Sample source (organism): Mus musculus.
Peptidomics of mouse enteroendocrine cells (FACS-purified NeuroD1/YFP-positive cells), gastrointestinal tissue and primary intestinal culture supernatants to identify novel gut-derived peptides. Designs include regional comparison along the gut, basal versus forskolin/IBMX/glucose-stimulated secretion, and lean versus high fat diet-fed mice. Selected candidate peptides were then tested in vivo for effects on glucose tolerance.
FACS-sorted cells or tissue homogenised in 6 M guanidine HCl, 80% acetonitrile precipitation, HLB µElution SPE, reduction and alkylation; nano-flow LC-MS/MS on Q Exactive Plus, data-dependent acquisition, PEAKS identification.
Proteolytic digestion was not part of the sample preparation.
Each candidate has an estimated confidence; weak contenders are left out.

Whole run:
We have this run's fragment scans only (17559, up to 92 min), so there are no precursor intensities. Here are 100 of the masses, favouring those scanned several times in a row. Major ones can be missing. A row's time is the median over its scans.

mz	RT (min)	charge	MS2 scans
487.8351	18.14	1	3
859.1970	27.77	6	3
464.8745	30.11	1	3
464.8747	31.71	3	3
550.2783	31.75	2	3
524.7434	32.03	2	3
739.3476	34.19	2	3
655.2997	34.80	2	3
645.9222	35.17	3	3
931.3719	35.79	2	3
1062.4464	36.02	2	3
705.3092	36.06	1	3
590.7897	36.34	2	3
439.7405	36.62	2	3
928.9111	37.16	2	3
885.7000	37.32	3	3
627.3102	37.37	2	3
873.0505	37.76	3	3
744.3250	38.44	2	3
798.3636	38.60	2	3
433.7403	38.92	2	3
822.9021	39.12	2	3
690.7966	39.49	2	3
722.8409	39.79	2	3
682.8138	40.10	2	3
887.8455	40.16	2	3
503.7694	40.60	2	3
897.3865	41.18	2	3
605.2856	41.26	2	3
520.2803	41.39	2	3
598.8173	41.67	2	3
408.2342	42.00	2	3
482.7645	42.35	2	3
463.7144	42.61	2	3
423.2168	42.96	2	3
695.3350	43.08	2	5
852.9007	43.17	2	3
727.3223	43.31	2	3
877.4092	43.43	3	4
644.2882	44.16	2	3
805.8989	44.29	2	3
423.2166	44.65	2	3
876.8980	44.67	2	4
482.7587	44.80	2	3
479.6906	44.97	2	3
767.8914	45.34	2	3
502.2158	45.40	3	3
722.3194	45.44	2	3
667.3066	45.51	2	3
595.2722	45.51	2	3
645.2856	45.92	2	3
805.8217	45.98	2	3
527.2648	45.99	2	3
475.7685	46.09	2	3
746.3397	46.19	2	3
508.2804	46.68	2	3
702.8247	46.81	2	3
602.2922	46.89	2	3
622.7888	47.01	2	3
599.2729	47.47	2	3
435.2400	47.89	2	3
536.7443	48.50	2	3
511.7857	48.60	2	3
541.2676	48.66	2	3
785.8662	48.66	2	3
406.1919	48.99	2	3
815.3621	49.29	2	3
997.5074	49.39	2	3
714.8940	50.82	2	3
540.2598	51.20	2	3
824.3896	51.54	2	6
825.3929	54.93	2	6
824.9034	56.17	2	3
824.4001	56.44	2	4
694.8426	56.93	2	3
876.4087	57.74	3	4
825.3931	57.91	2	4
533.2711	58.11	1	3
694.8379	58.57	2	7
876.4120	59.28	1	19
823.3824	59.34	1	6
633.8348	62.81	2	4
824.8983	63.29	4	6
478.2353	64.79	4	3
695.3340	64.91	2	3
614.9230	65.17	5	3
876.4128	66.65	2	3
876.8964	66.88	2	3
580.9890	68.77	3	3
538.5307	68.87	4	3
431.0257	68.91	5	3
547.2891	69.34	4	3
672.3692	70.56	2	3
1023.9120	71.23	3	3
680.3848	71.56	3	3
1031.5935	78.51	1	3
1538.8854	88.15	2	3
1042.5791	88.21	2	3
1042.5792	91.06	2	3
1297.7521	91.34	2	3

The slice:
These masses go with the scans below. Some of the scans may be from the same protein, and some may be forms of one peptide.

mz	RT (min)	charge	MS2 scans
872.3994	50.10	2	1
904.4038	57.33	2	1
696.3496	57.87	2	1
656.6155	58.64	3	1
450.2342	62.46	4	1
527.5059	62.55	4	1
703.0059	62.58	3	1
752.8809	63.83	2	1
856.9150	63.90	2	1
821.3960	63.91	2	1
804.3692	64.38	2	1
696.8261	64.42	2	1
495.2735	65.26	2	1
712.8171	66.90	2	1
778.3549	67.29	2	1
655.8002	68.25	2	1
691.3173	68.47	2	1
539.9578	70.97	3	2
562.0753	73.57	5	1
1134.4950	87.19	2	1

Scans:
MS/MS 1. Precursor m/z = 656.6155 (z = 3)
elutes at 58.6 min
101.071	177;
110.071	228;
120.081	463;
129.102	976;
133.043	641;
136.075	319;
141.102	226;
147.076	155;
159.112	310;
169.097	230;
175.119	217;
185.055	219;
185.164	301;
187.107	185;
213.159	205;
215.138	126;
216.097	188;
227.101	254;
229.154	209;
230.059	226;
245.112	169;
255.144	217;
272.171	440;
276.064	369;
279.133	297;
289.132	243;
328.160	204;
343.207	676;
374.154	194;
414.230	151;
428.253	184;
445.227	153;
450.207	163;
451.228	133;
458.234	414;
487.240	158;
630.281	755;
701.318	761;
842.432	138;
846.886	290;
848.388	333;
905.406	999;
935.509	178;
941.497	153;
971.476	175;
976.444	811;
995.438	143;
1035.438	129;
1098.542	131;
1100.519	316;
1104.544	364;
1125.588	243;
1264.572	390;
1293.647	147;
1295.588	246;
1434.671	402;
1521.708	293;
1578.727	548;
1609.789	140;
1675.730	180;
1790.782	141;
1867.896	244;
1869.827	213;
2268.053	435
Call: C[Carbamidomethyl]DNGSGLC[Carbamidomethyl]KAGFAGDDAPR, 99%
Source protein: Actin, gamma-enteric smooth muscle (Actg2, P63268) (or a close relative)
Fragment ions: 120.081: imm F, 133.043: a1, 141.102: int(AP-CO), 169.097: int(AP), 175.119: y1, 255.144: y2-NH3, 272.171: y2, 276.064: b2, 289.132: int(C[Carbamidomethyl]K), 343.207: y3, 458.234: y4, 630.281: y6, 701.318: y7, 846.886: y17^2+, 848.388: y8, 905.406: y9, 976.444: y10, 1104.544: y11, 1264.572: y12, 1434.671: y14, 1521.708: y15, 1578.727: y16, 1675.730: y17-NH3, 1790.782: y18-NH3

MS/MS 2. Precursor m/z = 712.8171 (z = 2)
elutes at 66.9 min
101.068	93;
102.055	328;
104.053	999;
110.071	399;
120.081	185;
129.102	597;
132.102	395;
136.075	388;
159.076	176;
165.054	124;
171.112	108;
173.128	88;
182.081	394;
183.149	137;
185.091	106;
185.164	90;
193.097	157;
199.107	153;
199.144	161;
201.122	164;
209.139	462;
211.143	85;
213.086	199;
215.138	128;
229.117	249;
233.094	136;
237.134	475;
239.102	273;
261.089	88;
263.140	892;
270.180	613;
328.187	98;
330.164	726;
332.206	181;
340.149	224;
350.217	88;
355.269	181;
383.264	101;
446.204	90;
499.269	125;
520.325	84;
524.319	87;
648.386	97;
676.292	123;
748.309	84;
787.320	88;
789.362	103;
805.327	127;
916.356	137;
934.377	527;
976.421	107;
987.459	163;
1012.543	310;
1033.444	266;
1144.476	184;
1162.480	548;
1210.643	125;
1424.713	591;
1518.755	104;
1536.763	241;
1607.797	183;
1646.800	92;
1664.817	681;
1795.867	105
Call: GEKMTEEEVEML, 99%
Source protein: Myosin light polypeptide 6 (Myl6, Q60605)
Fragment ions: 102.055: imm E, 104.053: imm M, 132.102: y1, 159.076: a2, 263.140: y2, 446.204: b4, 676.292: b6, 787.320: b7-H2O, 805.327: b7, 916.356: b8-H2O, 934.377: b8, 1033.444: b9, 1144.476: b10-H2O, 1162.480: b10

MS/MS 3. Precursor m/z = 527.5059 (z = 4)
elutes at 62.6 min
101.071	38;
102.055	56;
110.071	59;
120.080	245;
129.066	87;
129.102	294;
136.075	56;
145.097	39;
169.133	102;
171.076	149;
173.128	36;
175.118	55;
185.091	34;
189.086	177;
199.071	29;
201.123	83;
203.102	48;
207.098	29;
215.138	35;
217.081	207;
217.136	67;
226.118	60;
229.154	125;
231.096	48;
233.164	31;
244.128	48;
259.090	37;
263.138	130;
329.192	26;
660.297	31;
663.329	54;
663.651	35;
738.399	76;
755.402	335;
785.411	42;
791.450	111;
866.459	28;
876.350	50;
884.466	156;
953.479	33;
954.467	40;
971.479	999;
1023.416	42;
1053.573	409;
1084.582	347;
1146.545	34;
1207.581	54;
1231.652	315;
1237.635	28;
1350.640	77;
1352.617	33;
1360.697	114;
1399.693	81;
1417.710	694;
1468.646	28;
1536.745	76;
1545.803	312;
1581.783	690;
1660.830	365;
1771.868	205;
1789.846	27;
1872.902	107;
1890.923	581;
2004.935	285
Call: TDTEDKGEFLSEGGGVRGPR, 99%
Source protein: Fibrinogen alpha chain (Fga, E9PV24)
Fragment ions: 102.055: imm E, 120.080: imm F, 173.128: int(LS-CO), 175.118: y1, 189.086: a2, 199.071: b2-H2O, 201.123: int(LS), 203.102: int(TE-CO), 217.081: b2, 231.096: int(TE), 244.128: int(DK), 329.192: y3, 738.399: y8-NH3, 866.459: y9-H2O, 876.350: b8, 884.466: y9, 953.479: y10-H2O, 954.467: y10-NH3, 1023.416: b9, 1084.582: y11, 1231.652: y12, 1360.697: y13, 1399.693: y14-H2O, 1417.710: y14, 1545.803: y15, 1660.830: y16, 1771.868: y17-H2O, 1872.902: y18-H2O, 1890.923: y18

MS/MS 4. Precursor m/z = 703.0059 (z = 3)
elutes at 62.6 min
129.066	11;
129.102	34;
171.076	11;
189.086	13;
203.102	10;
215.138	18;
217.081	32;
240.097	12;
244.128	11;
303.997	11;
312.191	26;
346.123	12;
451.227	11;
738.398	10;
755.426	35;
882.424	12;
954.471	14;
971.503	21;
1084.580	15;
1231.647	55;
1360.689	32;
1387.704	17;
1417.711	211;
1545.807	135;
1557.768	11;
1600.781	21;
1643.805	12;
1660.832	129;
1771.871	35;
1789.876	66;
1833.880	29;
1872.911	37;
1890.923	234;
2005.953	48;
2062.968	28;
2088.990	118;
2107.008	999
Same neutral mass as scan 3, at another charge and at about the same time. Shared peaks include scan 3's b2, y11, y12, y13, y14, y15, y16 and y18.
Call: TDTEDKGEFLSEGGGVRGPR, 99%
Source protein: Fibrinogen alpha chain (Fga, E9PV24)
Fragment ions: 189.086: a2, 217.081: b2, 244.128: int(DK), 346.123: int(DTE), 738.398: y8-NH3, 755.426: y8, 954.471: y10-NH3, 971.503: y10, 1084.580: y11, 1231.647: y12, 1360.689: y13, 1417.711: y14, 1545.807: y15, 1643.805: y16-NH3, 1660.832: y16, 1771.871: y17-H2O, 1789.876: y17, 1872.911: y18-H2O, 1890.923: y18, 2005.953: y19, 2107.008: prec

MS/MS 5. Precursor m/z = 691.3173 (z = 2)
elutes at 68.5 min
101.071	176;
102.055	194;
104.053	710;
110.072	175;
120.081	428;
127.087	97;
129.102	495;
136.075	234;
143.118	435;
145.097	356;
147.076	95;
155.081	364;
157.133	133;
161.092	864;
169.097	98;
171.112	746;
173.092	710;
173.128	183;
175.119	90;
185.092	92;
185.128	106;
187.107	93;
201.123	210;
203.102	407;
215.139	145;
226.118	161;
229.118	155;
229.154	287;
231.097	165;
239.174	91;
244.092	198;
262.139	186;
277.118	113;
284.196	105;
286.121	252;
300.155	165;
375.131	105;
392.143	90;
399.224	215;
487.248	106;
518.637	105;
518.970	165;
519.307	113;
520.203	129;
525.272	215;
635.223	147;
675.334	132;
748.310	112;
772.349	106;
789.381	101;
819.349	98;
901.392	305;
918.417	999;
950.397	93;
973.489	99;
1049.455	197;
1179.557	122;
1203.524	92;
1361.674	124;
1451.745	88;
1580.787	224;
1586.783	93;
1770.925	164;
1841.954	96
Call: VALDFENEMATAA, 99%
Source protein: Actin, gamma-enteric smooth muscle (Actg2, P63268) (or a close relative)
Fragment ions: 102.055: imm E, 104.053: imm M, 120.081: imm F, 143.118: a2, 161.092: y2, 171.112: b2, 262.139: y3, 284.196: b3, 300.155: int(ALD), 375.131: int(NEM), 392.143: int(DFE), 399.224: b4, 520.203: int(FENE), 675.334: b6, 772.349: b7-NH3, 789.381: b7, 901.392: b8-NH3, 918.417: b8, 1049.455: b9, 1203.524: b11-H2O

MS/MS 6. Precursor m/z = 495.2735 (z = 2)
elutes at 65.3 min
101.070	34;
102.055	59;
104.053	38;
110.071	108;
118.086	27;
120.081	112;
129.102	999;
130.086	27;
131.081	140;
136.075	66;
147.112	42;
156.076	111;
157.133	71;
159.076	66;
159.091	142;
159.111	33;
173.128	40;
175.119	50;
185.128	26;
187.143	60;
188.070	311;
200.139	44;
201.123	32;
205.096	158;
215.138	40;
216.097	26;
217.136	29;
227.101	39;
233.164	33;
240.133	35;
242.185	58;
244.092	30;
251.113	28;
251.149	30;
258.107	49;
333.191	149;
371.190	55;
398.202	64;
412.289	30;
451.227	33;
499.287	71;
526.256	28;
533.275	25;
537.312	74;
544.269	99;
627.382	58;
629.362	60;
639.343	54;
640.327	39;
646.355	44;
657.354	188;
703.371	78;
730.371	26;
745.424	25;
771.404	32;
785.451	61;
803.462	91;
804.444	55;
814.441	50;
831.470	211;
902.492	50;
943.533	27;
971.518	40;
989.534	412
Call: SAKGAAGATGAK, 90% / SAKEQIKW, 5%
Source protein: Paired mesoderm homeobox protein 2A (Phox2a, Q62066)
Fragment ions (first sequence): 129.102: y1-H2O, 130.086: y1-NH3, 131.081: a2, 147.112: y1, 159.076: b2, 200.139: y2-H2O, 201.123: y2-NH3, 398.202: b5-NH3, 526.256: b7-NH3, 646.355: y8, 703.371: y9, 814.441: y10-NH3, 831.470: y10, 902.492: y11, 989.534: prec

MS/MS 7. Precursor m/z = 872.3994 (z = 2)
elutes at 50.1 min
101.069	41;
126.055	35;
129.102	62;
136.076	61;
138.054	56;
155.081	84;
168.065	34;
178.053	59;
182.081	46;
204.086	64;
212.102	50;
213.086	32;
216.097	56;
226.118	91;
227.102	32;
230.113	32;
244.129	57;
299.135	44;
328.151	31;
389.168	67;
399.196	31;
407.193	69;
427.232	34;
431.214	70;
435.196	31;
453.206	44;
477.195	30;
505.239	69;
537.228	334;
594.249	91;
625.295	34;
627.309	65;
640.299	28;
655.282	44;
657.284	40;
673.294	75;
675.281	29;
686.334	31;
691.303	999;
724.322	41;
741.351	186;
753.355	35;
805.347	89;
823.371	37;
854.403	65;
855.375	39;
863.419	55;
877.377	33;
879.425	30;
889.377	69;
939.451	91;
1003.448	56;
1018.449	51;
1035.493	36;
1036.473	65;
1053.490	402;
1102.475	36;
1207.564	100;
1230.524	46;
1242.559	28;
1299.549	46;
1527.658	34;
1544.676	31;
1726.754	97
Call: GPGSKAENPTNPGPGGSGY, 99%
Source protein: Fibrinogen alpha chain (Fga, E9PV24)
Fragment ions: 136.076: imm Y, 155.081: b2, 182.081: y1, 212.102: b3, 216.097: int(TN), 299.135: b4, 427.232: b5, 453.206: int(PGPGGS), 537.228: y6, 594.249: y7, 627.309: b7, 673.294: y8-H2O, 691.303: y8, 724.322: b8-NH3, 741.351: b8, 753.355: b17^2+, 805.347: y9, 939.451: b10, 1003.448: y11, 1035.493: b11-H2O, 1036.473: b11-NH3, 1053.490: b11, 1207.564: b13, 1299.549: y14-H2O

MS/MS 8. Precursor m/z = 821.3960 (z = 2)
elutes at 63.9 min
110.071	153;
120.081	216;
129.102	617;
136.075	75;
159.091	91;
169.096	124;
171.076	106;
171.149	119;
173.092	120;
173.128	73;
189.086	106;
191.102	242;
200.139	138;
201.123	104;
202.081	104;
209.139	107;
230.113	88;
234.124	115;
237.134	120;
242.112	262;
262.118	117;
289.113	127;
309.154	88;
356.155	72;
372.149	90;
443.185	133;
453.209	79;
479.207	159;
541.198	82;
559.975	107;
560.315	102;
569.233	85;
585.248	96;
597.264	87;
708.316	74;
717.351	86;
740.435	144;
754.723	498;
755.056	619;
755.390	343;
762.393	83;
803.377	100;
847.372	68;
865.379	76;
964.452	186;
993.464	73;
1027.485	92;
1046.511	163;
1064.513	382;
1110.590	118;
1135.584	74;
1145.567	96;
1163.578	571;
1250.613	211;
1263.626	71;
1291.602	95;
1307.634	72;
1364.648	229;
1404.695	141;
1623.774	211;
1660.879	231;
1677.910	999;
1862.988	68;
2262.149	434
Call: KAPGFGGFGSSAVSGGSTA, 99%
Source protein: Coatomer subunit delta (Arcn1, Q5XJY5)
Fragment ions: 120.081: imm F, 173.092: y2-H2O, 191.102: y2, 200.139: b2, 202.081: int(SGG), 262.118: int(GFG), 289.113: int(SGGS), 479.207: y6, 717.351: b17-H2O^2+, 762.393: b8, 993.464: b11, 1046.511: b12-H2O, 1064.513: b12, 1135.584: a13, 1145.567: b13-H2O, 1163.578: b13, 1250.613: b14, 1307.634: b15, 1364.648: b16

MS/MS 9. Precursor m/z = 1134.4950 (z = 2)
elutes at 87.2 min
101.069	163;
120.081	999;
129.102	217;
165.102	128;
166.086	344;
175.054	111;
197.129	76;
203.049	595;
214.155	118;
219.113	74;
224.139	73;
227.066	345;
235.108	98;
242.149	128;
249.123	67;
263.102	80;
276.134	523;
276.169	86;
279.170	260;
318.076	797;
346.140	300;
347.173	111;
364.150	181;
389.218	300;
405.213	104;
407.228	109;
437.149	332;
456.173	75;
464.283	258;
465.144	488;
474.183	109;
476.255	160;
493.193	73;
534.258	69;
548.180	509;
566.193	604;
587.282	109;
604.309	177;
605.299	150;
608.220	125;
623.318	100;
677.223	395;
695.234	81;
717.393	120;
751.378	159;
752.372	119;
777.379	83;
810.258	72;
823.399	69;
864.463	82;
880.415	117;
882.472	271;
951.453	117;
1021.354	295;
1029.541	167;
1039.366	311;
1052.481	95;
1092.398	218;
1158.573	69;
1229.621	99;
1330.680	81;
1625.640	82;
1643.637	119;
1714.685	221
Call: [Acetyl]-C[Carbamidomethyl]DFTEDQTAEFKEAFQLF, 99%
Source protein: Myosin light polypeptide 6 (Myl6, Q60605)
Fragment ions: 101.069: imm Q, 120.081: imm F, 166.086: y1, 175.054: a1, 203.049: b1, 214.155: int(QL-CO), 219.113: int(AF), 235.108: int(DF-CO), 242.149: int(QL), 249.123: int(FT), 263.102: int(DF), 276.134: int(FQ), 276.169: int(FK), 279.170: y2, 318.076: b2, 346.140: int(DFT-H2O), 347.173: int(AFQ), 364.150: int(DFT), 389.218: y3-H2O, 405.213: int(EFK), 407.228: y3, 437.149: a3, 465.144: b3, 474.183: int(TEDQ), 493.193: int(DFTE), 534.258: int(EFKE), 548.180: b4-H2O, 566.193: b4, 677.223: b5-H2O, 695.234: b5, 810.258: b6, 864.463: y7-H2O, 882.472: y7, 1021.354: b8-H2O, 1029.541: y8, 1039.366: b8, 1092.398: b9-H2O, 1158.573: y9, 1229.621: y10, 1625.640: b13-H2O, 1714.685: b14

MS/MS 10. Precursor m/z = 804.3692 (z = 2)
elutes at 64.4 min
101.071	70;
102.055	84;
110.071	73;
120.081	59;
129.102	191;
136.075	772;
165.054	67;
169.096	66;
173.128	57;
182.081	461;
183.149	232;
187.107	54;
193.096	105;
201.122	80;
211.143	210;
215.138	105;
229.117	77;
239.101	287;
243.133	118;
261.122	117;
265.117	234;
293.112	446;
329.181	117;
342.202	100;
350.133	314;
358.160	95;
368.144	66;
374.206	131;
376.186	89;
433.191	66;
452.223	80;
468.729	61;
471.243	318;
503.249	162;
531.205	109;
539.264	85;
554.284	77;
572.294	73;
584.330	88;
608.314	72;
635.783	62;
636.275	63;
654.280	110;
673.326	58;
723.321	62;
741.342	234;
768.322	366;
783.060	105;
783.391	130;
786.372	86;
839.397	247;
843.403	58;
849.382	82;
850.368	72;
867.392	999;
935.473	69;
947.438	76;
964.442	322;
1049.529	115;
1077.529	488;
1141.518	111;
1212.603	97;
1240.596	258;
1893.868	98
Call: SGDGVTHNVPIYEGY, 99%
Source protein: Actin, gamma-enteric smooth muscle (Actg2, P63268) (or a close relative)
Fragment ions: 102.055: imm E, 110.071: imm H, 136.075: imm Y, 173.128: int(VT-CO), 182.081: y1, 183.149: int(PI-CO), 201.122: int(VT), 211.143: int(PI), 239.101: y2, 265.117: int(YE-CO), 293.112: int(YE), 350.133: y3-H2O, 368.144: y3, 374.206: int(PIY), 452.223: int(VTHN), 503.249: int(PIYE), 531.205: y4, 539.264: b11^2+, 636.275: b7-H2O, 654.280: b7, 741.342: y6, 768.322: b8, 839.397: a9, 849.382: b9-H2O, 850.368: b9-NH3, 867.392: b9, 964.442: b10, 1049.529: a11, 1077.529: b11, 1240.596: b12

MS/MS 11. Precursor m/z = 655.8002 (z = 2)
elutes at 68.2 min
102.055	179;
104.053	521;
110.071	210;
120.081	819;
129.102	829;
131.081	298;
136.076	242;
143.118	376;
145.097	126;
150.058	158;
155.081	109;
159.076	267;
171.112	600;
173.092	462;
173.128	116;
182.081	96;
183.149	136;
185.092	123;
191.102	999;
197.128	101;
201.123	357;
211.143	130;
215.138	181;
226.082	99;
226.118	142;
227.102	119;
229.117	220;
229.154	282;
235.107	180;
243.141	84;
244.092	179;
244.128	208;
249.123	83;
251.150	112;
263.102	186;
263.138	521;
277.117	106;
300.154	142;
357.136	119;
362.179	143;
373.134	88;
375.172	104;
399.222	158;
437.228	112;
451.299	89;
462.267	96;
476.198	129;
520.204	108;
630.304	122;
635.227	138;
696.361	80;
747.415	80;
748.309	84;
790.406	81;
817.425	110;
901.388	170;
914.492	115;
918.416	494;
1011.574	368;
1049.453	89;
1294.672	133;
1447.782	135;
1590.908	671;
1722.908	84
Against scan 5, this peptide measures about 71.03 Da lighter. Shared peaks include that scan's b2, b4, b8 and b9. Moved by the same mass: that scan's y3 to 191.102 (y2 here).
Call: VALDFENEMATA, 90%
Source protein: Actin, gamma-enteric smooth muscle (Actg2, P63268) (or a close relative)
Fragment ions: 102.055: imm E, 104.053: imm M, 120.081: imm F, 143.118: a2, 171.112: b2, 173.092: y2-H2O, 191.102: y2, 244.128: y3-H2O, 300.154: int(ALD), 373.134: int(ENE), 375.172: y4-H2O, 399.222: b4, 520.204: int(FENE), 901.388: b8-NH3, 918.416: b8, 1049.453: b9

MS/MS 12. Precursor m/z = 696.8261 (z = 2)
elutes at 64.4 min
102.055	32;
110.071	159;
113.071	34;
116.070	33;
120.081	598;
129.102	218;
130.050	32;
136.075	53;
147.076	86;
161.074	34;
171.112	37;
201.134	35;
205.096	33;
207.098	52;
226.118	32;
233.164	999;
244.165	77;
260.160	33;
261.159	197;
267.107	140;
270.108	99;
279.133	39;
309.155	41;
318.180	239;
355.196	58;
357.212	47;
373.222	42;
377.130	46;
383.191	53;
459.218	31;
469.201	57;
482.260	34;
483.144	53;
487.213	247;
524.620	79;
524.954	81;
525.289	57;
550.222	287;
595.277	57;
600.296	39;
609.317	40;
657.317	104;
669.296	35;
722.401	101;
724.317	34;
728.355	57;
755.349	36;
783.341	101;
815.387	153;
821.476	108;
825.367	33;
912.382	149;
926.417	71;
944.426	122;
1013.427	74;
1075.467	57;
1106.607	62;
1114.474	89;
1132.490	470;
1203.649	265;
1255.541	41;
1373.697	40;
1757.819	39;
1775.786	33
Call: FIGMESAGIHETT, 99%
Source protein: Actin, gamma-enteric smooth muscle (Actg2, P63268) (or a close relative)
Fragment ions: 102.055: y1-H2O, 110.071: imm H, 120.081: imm F, 171.112: int(IG), 233.164: a2, 261.159: b2, 267.107: int(HE), 318.180: b3, 469.201: y4-H2O, 487.213: y4, 600.296: y5, 657.317: y6, 728.355: y7, 815.387: y8, 926.417: y9-H2O, 944.426: y9, 1075.467: y10, 1114.474: y11-H2O, 1132.490: y11

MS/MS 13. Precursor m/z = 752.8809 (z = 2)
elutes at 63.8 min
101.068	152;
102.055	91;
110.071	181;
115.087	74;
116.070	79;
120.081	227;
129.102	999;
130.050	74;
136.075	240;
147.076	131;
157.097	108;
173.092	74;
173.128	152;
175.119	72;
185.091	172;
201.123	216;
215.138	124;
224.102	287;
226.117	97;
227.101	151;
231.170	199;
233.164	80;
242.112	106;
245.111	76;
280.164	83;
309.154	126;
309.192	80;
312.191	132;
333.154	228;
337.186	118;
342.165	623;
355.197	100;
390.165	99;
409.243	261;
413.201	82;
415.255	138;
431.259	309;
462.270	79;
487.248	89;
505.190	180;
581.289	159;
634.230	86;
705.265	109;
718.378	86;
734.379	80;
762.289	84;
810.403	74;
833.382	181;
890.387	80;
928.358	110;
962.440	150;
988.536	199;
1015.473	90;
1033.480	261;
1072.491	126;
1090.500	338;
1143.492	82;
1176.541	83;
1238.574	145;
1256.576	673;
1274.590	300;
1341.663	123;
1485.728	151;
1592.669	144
Call: ISKPEYDEAGPSIV, 99%
Source protein: Actin, gamma-enteric smooth muscle (Actg2, P63268)
Fragment ions: 102.055: imm E, 136.075: imm Y, 173.128: a2, 201.123: b2, 224.102: int(GPS-H2O), 226.117: int(AGP), 231.170: y2, 242.112: int(GPS), 312.191: b3-NH3, 337.186: int(KPE-H2O), 355.197: int(KPE), 390.165: int(PEY), 409.243: b4-NH3, 415.255: y4, 505.190: int(PEYD), 634.230: int(PEYDE), 718.378: b6, 962.440: b8, 1015.473: b9-H2O, 1033.480: b9, 1072.491: b10-H2O, 1090.500: b10, 1176.541: y11, 1256.576: b12-H2O, 1274.590: b12

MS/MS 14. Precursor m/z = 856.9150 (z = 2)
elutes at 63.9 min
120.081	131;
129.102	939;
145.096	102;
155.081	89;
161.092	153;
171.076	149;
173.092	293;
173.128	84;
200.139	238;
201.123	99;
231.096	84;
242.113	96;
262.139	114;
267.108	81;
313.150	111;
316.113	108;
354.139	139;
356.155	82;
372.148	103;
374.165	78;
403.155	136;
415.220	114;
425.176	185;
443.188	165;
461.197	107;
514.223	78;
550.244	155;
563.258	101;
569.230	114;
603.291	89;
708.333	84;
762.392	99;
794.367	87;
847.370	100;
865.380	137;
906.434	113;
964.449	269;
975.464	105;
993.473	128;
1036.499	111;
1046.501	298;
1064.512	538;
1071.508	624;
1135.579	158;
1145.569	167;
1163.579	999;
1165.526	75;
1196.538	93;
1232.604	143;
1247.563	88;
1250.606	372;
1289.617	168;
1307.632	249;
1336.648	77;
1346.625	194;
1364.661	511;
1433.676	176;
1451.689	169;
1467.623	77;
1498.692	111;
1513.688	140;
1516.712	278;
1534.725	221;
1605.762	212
Relative to scan 8, this peptide measures about 71.04 Da heavier. Shared peaks include that scan's b2, b8, b11, b12, b13, b14, b15 and b16. Moved by the same mass: that scan's y2 to 262.139 (y3 here), y6 to 550.244 (y7 here).
Call: KAPGFGGFGSSAVSGGSTAA, 99%
Source protein: Coatomer subunit delta (Arcn1, Q5XJY5)
Fragment ions: 120.081: imm F, 145.096: int(TA-CO), 155.081: int(PG), 161.092: y2, 173.092: int(TA), 200.139: b2, 262.139: y3, 550.244: y7, 563.258: int(PGFGGF), 762.392: b8, 975.464: b11-H2O, 993.473: b11, 1046.501: b12-H2O, 1064.512: b12, 1135.579: a13, 1145.569: b13-H2O, 1163.579: b13, 1232.604: b14-H2O, 1250.606: b14, 1289.617: b15-H2O, 1307.632: b15, 1364.661: b16, 1433.676: b17-H2O, 1451.689: b17, 1513.688: y18, 1534.725: b18-H2O, 1605.762: b19-H2O

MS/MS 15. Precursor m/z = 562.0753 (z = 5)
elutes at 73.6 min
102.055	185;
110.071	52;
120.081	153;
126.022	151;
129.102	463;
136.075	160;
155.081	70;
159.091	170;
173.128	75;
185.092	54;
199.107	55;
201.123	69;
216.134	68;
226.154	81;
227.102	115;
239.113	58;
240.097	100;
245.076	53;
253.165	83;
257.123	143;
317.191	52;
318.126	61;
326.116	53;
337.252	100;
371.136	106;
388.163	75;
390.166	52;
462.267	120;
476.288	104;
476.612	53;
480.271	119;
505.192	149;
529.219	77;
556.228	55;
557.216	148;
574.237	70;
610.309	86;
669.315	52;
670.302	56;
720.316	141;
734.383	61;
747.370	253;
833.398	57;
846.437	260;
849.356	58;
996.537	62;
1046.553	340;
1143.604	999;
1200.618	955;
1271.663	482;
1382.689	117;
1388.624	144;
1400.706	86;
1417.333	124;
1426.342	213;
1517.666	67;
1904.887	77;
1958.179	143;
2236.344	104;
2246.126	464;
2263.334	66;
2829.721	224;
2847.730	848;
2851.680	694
Call: QQMWISKPEYDEAGPSIVHRKC[Carbamidomethyl]F, 99%
Source protein: Actin, gamma-enteric smooth muscle (Actg2, P63268)
Fragment ions: 102.055: imm E, 110.071: imm H, 120.081: imm F, 136.075: imm Y, 155.081: int(GP), 159.091: imm W, 173.128: int(IS-CO), 185.092: int(PS), 199.107: int(PE-CO), 201.123: int(IS), 216.134: int(SK), 226.154: int(KP), 227.102: int(PE), 239.113: b2-H2O, 240.097: b2-NH3, 245.076: int(DE), 257.123: b2, 318.126: int(MW), 326.116: y2, 371.136: b3-NH3, 388.163: b3, 390.166: int(PEY), 505.192: int(PEYD), 556.228: b4-H2O, 557.216: b4-NH3, 574.237: b4, 610.309: y4, 669.315: b5-H2O, 670.302: b5-NH3, 747.370: y5, 846.437: y6, 1046.553: y8, 1143.604: y9, 1200.618: y10, 1271.663: y11, 1382.689: y12-H2O, 1388.624: b11-H2O, 1400.706: y12, 1517.666: b12-H2O, 1904.887: y16

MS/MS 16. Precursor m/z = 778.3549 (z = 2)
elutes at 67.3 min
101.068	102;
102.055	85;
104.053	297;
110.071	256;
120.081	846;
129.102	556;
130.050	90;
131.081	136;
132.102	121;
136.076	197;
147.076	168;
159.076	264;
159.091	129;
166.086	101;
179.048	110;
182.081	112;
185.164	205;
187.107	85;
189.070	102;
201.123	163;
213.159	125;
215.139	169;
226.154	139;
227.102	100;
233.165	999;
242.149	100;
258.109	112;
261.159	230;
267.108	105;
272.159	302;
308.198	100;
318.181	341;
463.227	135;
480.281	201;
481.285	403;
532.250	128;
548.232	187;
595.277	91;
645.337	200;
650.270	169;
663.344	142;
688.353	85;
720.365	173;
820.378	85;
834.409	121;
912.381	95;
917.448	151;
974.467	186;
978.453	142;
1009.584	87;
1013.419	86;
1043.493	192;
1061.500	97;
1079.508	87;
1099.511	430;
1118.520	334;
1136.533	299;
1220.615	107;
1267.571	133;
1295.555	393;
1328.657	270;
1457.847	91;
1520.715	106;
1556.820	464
Compared with scan 12, this peptide measures about 163.06 Da heavier. Recurring here: that scan's b2 and b3. Shifted by that mass: scan 12's y4 to 650.270 (y5 here), y6 to 820.378 (y7 here), y8 to 978.453 (y9 here), y11 to 1295.555 (y12 here).
Call: FIGMESAGIHETTY, 99%
Source protein: Actin, gamma-enteric smooth muscle (Actg2, P63268) (or a close relative)
Fragment ions: 102.055: imm E, 104.053: imm M, 110.071: imm H, 120.081: imm F, 136.076: imm Y, 182.081: y1, 233.165: a2, 242.149: int(AGI), 261.159: b2, 318.181: b3, 650.270: y5, 820.378: y7, 978.453: y9, 1043.493: b10, 1295.555: y12

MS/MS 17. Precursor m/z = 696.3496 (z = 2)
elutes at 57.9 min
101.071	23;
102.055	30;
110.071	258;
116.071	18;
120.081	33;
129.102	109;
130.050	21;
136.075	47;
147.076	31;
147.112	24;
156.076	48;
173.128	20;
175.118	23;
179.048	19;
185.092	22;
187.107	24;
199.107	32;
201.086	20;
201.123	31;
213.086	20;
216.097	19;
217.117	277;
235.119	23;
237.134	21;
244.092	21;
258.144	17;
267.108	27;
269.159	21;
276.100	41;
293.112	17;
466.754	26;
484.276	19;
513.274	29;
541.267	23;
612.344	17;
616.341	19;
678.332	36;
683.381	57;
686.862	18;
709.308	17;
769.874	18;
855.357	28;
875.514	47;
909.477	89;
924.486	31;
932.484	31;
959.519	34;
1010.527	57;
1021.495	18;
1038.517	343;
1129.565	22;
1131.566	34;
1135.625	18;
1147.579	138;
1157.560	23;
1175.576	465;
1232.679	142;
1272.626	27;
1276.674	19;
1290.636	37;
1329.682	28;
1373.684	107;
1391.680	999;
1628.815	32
Call: NELRVAPEEHPT, 99%
Source protein: Actin, gamma-enteric smooth muscle (Actg2, P63268) (or a close relative)
Fragment ions: 102.055: y1-H2O, 110.071: imm H, 199.107: y2-H2O, 216.097: a2, 217.117: y2, 235.119: int(HP), 244.092: b2, 267.108: int(EH), 513.274: b4, 612.344: b5, 683.381: b6, 709.308: y6, 909.477: b8, 1010.527: a9, 1021.495: b9-NH3, 1038.517: b9, 1131.566: y10-NH3, 1147.579: a10, 1157.560: b10-H2O, 1175.576: b10, 1272.626: b11, 1391.680: prec

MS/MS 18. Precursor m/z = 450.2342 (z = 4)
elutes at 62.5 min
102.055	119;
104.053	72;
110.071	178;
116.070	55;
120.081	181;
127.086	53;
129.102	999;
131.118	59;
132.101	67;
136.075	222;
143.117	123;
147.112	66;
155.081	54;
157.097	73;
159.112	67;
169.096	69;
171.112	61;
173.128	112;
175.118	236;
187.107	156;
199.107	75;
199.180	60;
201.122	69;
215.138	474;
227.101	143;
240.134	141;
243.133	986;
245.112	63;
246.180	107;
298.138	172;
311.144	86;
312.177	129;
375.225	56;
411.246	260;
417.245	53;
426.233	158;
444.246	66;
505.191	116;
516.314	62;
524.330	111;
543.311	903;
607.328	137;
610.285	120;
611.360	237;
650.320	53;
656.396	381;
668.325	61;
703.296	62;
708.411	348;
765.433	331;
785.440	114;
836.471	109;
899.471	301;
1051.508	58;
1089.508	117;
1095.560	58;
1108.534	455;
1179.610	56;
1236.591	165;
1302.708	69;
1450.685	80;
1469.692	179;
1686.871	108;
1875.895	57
Compared with scan 13, this peptide measures about 293.16 Da heavier. Shared peaks include scan 13's b2. Moved by the same mass: that scan's y2 to 524.330 (y4 here), y4 to 708.411 (y6 here), y11 to 1469.692 (y13 here).
Call: ISKPEYDEAGPSIVHR, 99%
Source protein: Actin, gamma-enteric smooth muscle (Actg2, P63268)
Fragment ions: 102.055: imm E, 110.071: imm H, 136.075: imm Y, 173.128: a2, 175.118: y1, 201.122: b2, 312.177: y2, 411.246: y3, 505.191: int(PEYD), 524.330: y4, 611.360: y5, 708.411: y6, 765.433: y7, 836.471: y8, 1469.692: y13

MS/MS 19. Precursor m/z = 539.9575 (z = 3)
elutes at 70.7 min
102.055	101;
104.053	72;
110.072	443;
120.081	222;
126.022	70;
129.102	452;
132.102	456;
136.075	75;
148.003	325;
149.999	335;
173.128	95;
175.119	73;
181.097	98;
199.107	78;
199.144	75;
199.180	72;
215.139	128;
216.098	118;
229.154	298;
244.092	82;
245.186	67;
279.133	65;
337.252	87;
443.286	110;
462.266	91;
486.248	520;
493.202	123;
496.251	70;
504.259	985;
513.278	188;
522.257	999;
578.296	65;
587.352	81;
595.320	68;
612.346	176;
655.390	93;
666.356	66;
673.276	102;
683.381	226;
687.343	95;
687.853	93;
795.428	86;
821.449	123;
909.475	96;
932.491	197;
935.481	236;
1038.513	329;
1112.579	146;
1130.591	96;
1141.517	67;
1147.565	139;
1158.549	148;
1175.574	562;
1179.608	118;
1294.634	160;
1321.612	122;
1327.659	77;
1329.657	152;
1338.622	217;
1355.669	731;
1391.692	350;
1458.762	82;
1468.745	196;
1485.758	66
Relative to scan 17, the neutral mass is about 226.17 Da heavier. Shared peaks include that scan's b2, b4, b5, b6, b8, b9 and b10. Shifted by that mass: scan 17's y2 to 443.286 (y4 here), y6 to 935.481 (y8 here).
Call: NELRVAPEEHPTLL, 99%
Source protein: Actin, gamma-enteric smooth muscle (Actg2, P63268) (or a close relative)
Fragment ions: 102.055: imm E, 110.072: imm H, 132.102: y1, 216.098: a2, 244.092: b2, 245.186: y2, 443.286: y4, 493.202: int(PEEH), 496.251: b4-NH3, 513.278: b4, 595.320: b5-NH3, 612.346: b5, 655.390: a6, 666.356: b6-NH3, 683.381: b6, 687.343: b12^2+, 909.475: b8, 935.481: y8, 1038.513: b9, 1158.549: b10-NH3, 1175.574: b10, 1355.669: b12-H2O, 1468.745: b13-H2O

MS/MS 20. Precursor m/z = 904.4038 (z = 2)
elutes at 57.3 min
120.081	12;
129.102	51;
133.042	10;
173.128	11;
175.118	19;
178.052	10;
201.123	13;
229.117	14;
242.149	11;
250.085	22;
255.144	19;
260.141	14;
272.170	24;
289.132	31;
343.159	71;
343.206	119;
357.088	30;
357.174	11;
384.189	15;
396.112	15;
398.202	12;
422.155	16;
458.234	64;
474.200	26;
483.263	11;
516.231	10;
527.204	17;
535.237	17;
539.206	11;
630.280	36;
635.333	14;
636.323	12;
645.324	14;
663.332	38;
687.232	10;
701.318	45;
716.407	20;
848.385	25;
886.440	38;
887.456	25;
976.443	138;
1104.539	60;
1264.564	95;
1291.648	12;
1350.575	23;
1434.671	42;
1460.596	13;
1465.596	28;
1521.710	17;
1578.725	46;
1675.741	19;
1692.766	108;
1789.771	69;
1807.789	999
Against scan 1, this peptide measures about 160.03 Da lighter. Recurring here: scan 1's y7, y8, y10, y11, y12, y14, y15 and y16.
Call: DNGSGLC[Carbamidomethyl]KAGFAGDDAPR, 99%
Source protein: Actin, gamma-enteric smooth muscle (Actg2, P63268) (or a close relative)
Fragment ions: 120.081: imm F, 133.042: imm C(cam), 175.118: y1, 255.144: y2-NH3, 272.170: y2, 343.206: y3, 458.234: y4, 527.204: b6-NH3, 630.280: y6, 687.232: b7-NH3, 701.318: y7, 848.385: y8, 976.443: y10, 1104.539: y11, 1264.564: y12, 1350.575: b14, 1434.671: y14, 1465.596: b15, 1521.710: y15, 1578.725: y16, 1675.741: y17-NH3, 1692.766: y17, 1807.789: prec

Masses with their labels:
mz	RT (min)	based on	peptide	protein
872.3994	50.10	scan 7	GPGSKAENPTNPGPGGSGY	Fga
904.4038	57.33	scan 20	DNGSGLC[Carbamidomethyl]KAGFAGDDAPR	Actg2 (or a close relative)
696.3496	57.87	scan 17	NELRVAPEEHPT	Actg2 (or a close relative)
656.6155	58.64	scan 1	C[Carbamidomethyl]DNGSGLC[Carbamidomethyl]KAGFAGDDAPR	Actg2 (or a close relative)
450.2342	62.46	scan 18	ISKPEYDEAGPSIVHR	Actg2
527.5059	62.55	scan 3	TDTEDKGEFLSEGGGVRGPR	Fga
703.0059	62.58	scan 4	TDTEDKGEFLSEGGGVRGPR	Fga
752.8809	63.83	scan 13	ISKPEYDEAGPSIV	Actg2
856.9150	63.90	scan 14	KAPGFGGFGSSAVSGGSTAA	Arcn1
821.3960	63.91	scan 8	KAPGFGGFGSSAVSGGSTA	Arcn1
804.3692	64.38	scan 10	SGDGVTHNVPIYEGY	Actg2 (or a close relative)
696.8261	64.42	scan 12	FIGMESAGIHETT	Actg2 (or a close relative)
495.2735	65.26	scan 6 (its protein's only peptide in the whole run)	SAKGAAGATGAK	Phox2a (rests on one peptide)
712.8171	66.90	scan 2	GEKMTEEEVEML	Myl6
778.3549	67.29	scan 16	FIGMESAGIHETTY	Actg2 (or a close relative)
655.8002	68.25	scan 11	VALDFENEMATA	Actg2 (or a close relative)
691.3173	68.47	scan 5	VALDFENEMATAA	Actg2 (or a close relative)
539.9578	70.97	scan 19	NELRVAPEEHPTLL	Actg2 (or a close relative)
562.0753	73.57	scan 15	QQMWISKPEYDEAGPSIVHRKC[Carbamidomethyl]F	Actg2
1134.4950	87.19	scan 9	[Acetyl]-C[Carbamidomethyl]DFTEDQTAEFKEAFQLF	Myl6

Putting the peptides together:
- Scans 1, 5, 10, 11, 12, 13, 15, 16, 17, 18, 19 and 20: 12 peptides of Actin, gamma-enteric smooth muscle (Actg2, P63268). These scans cover residues 11-29, 93-106, 156-170, 220-232, 267-280 and 354-376 of its 376 residues. 9 of the peptides could also come from a close relative.
- Scans 2 and 9: 2 peptides of Myosin light polypeptide 6 (Myl6, Q60605). These scans cover residues 2-19 and 117-128 of its 151 residues.
- Scans 3, 4 and 7: 2 peptides of Fibrinogen alpha chain (Fga, E9PV24). These scans cover residues 20-39 and 291-309 of its 789 residues.
- Scans 8 and 14: 2 peptides of Coatomer subunit delta (Arcn1, Q5XJY5). These scans cover residues 179-198 of its 511 residues.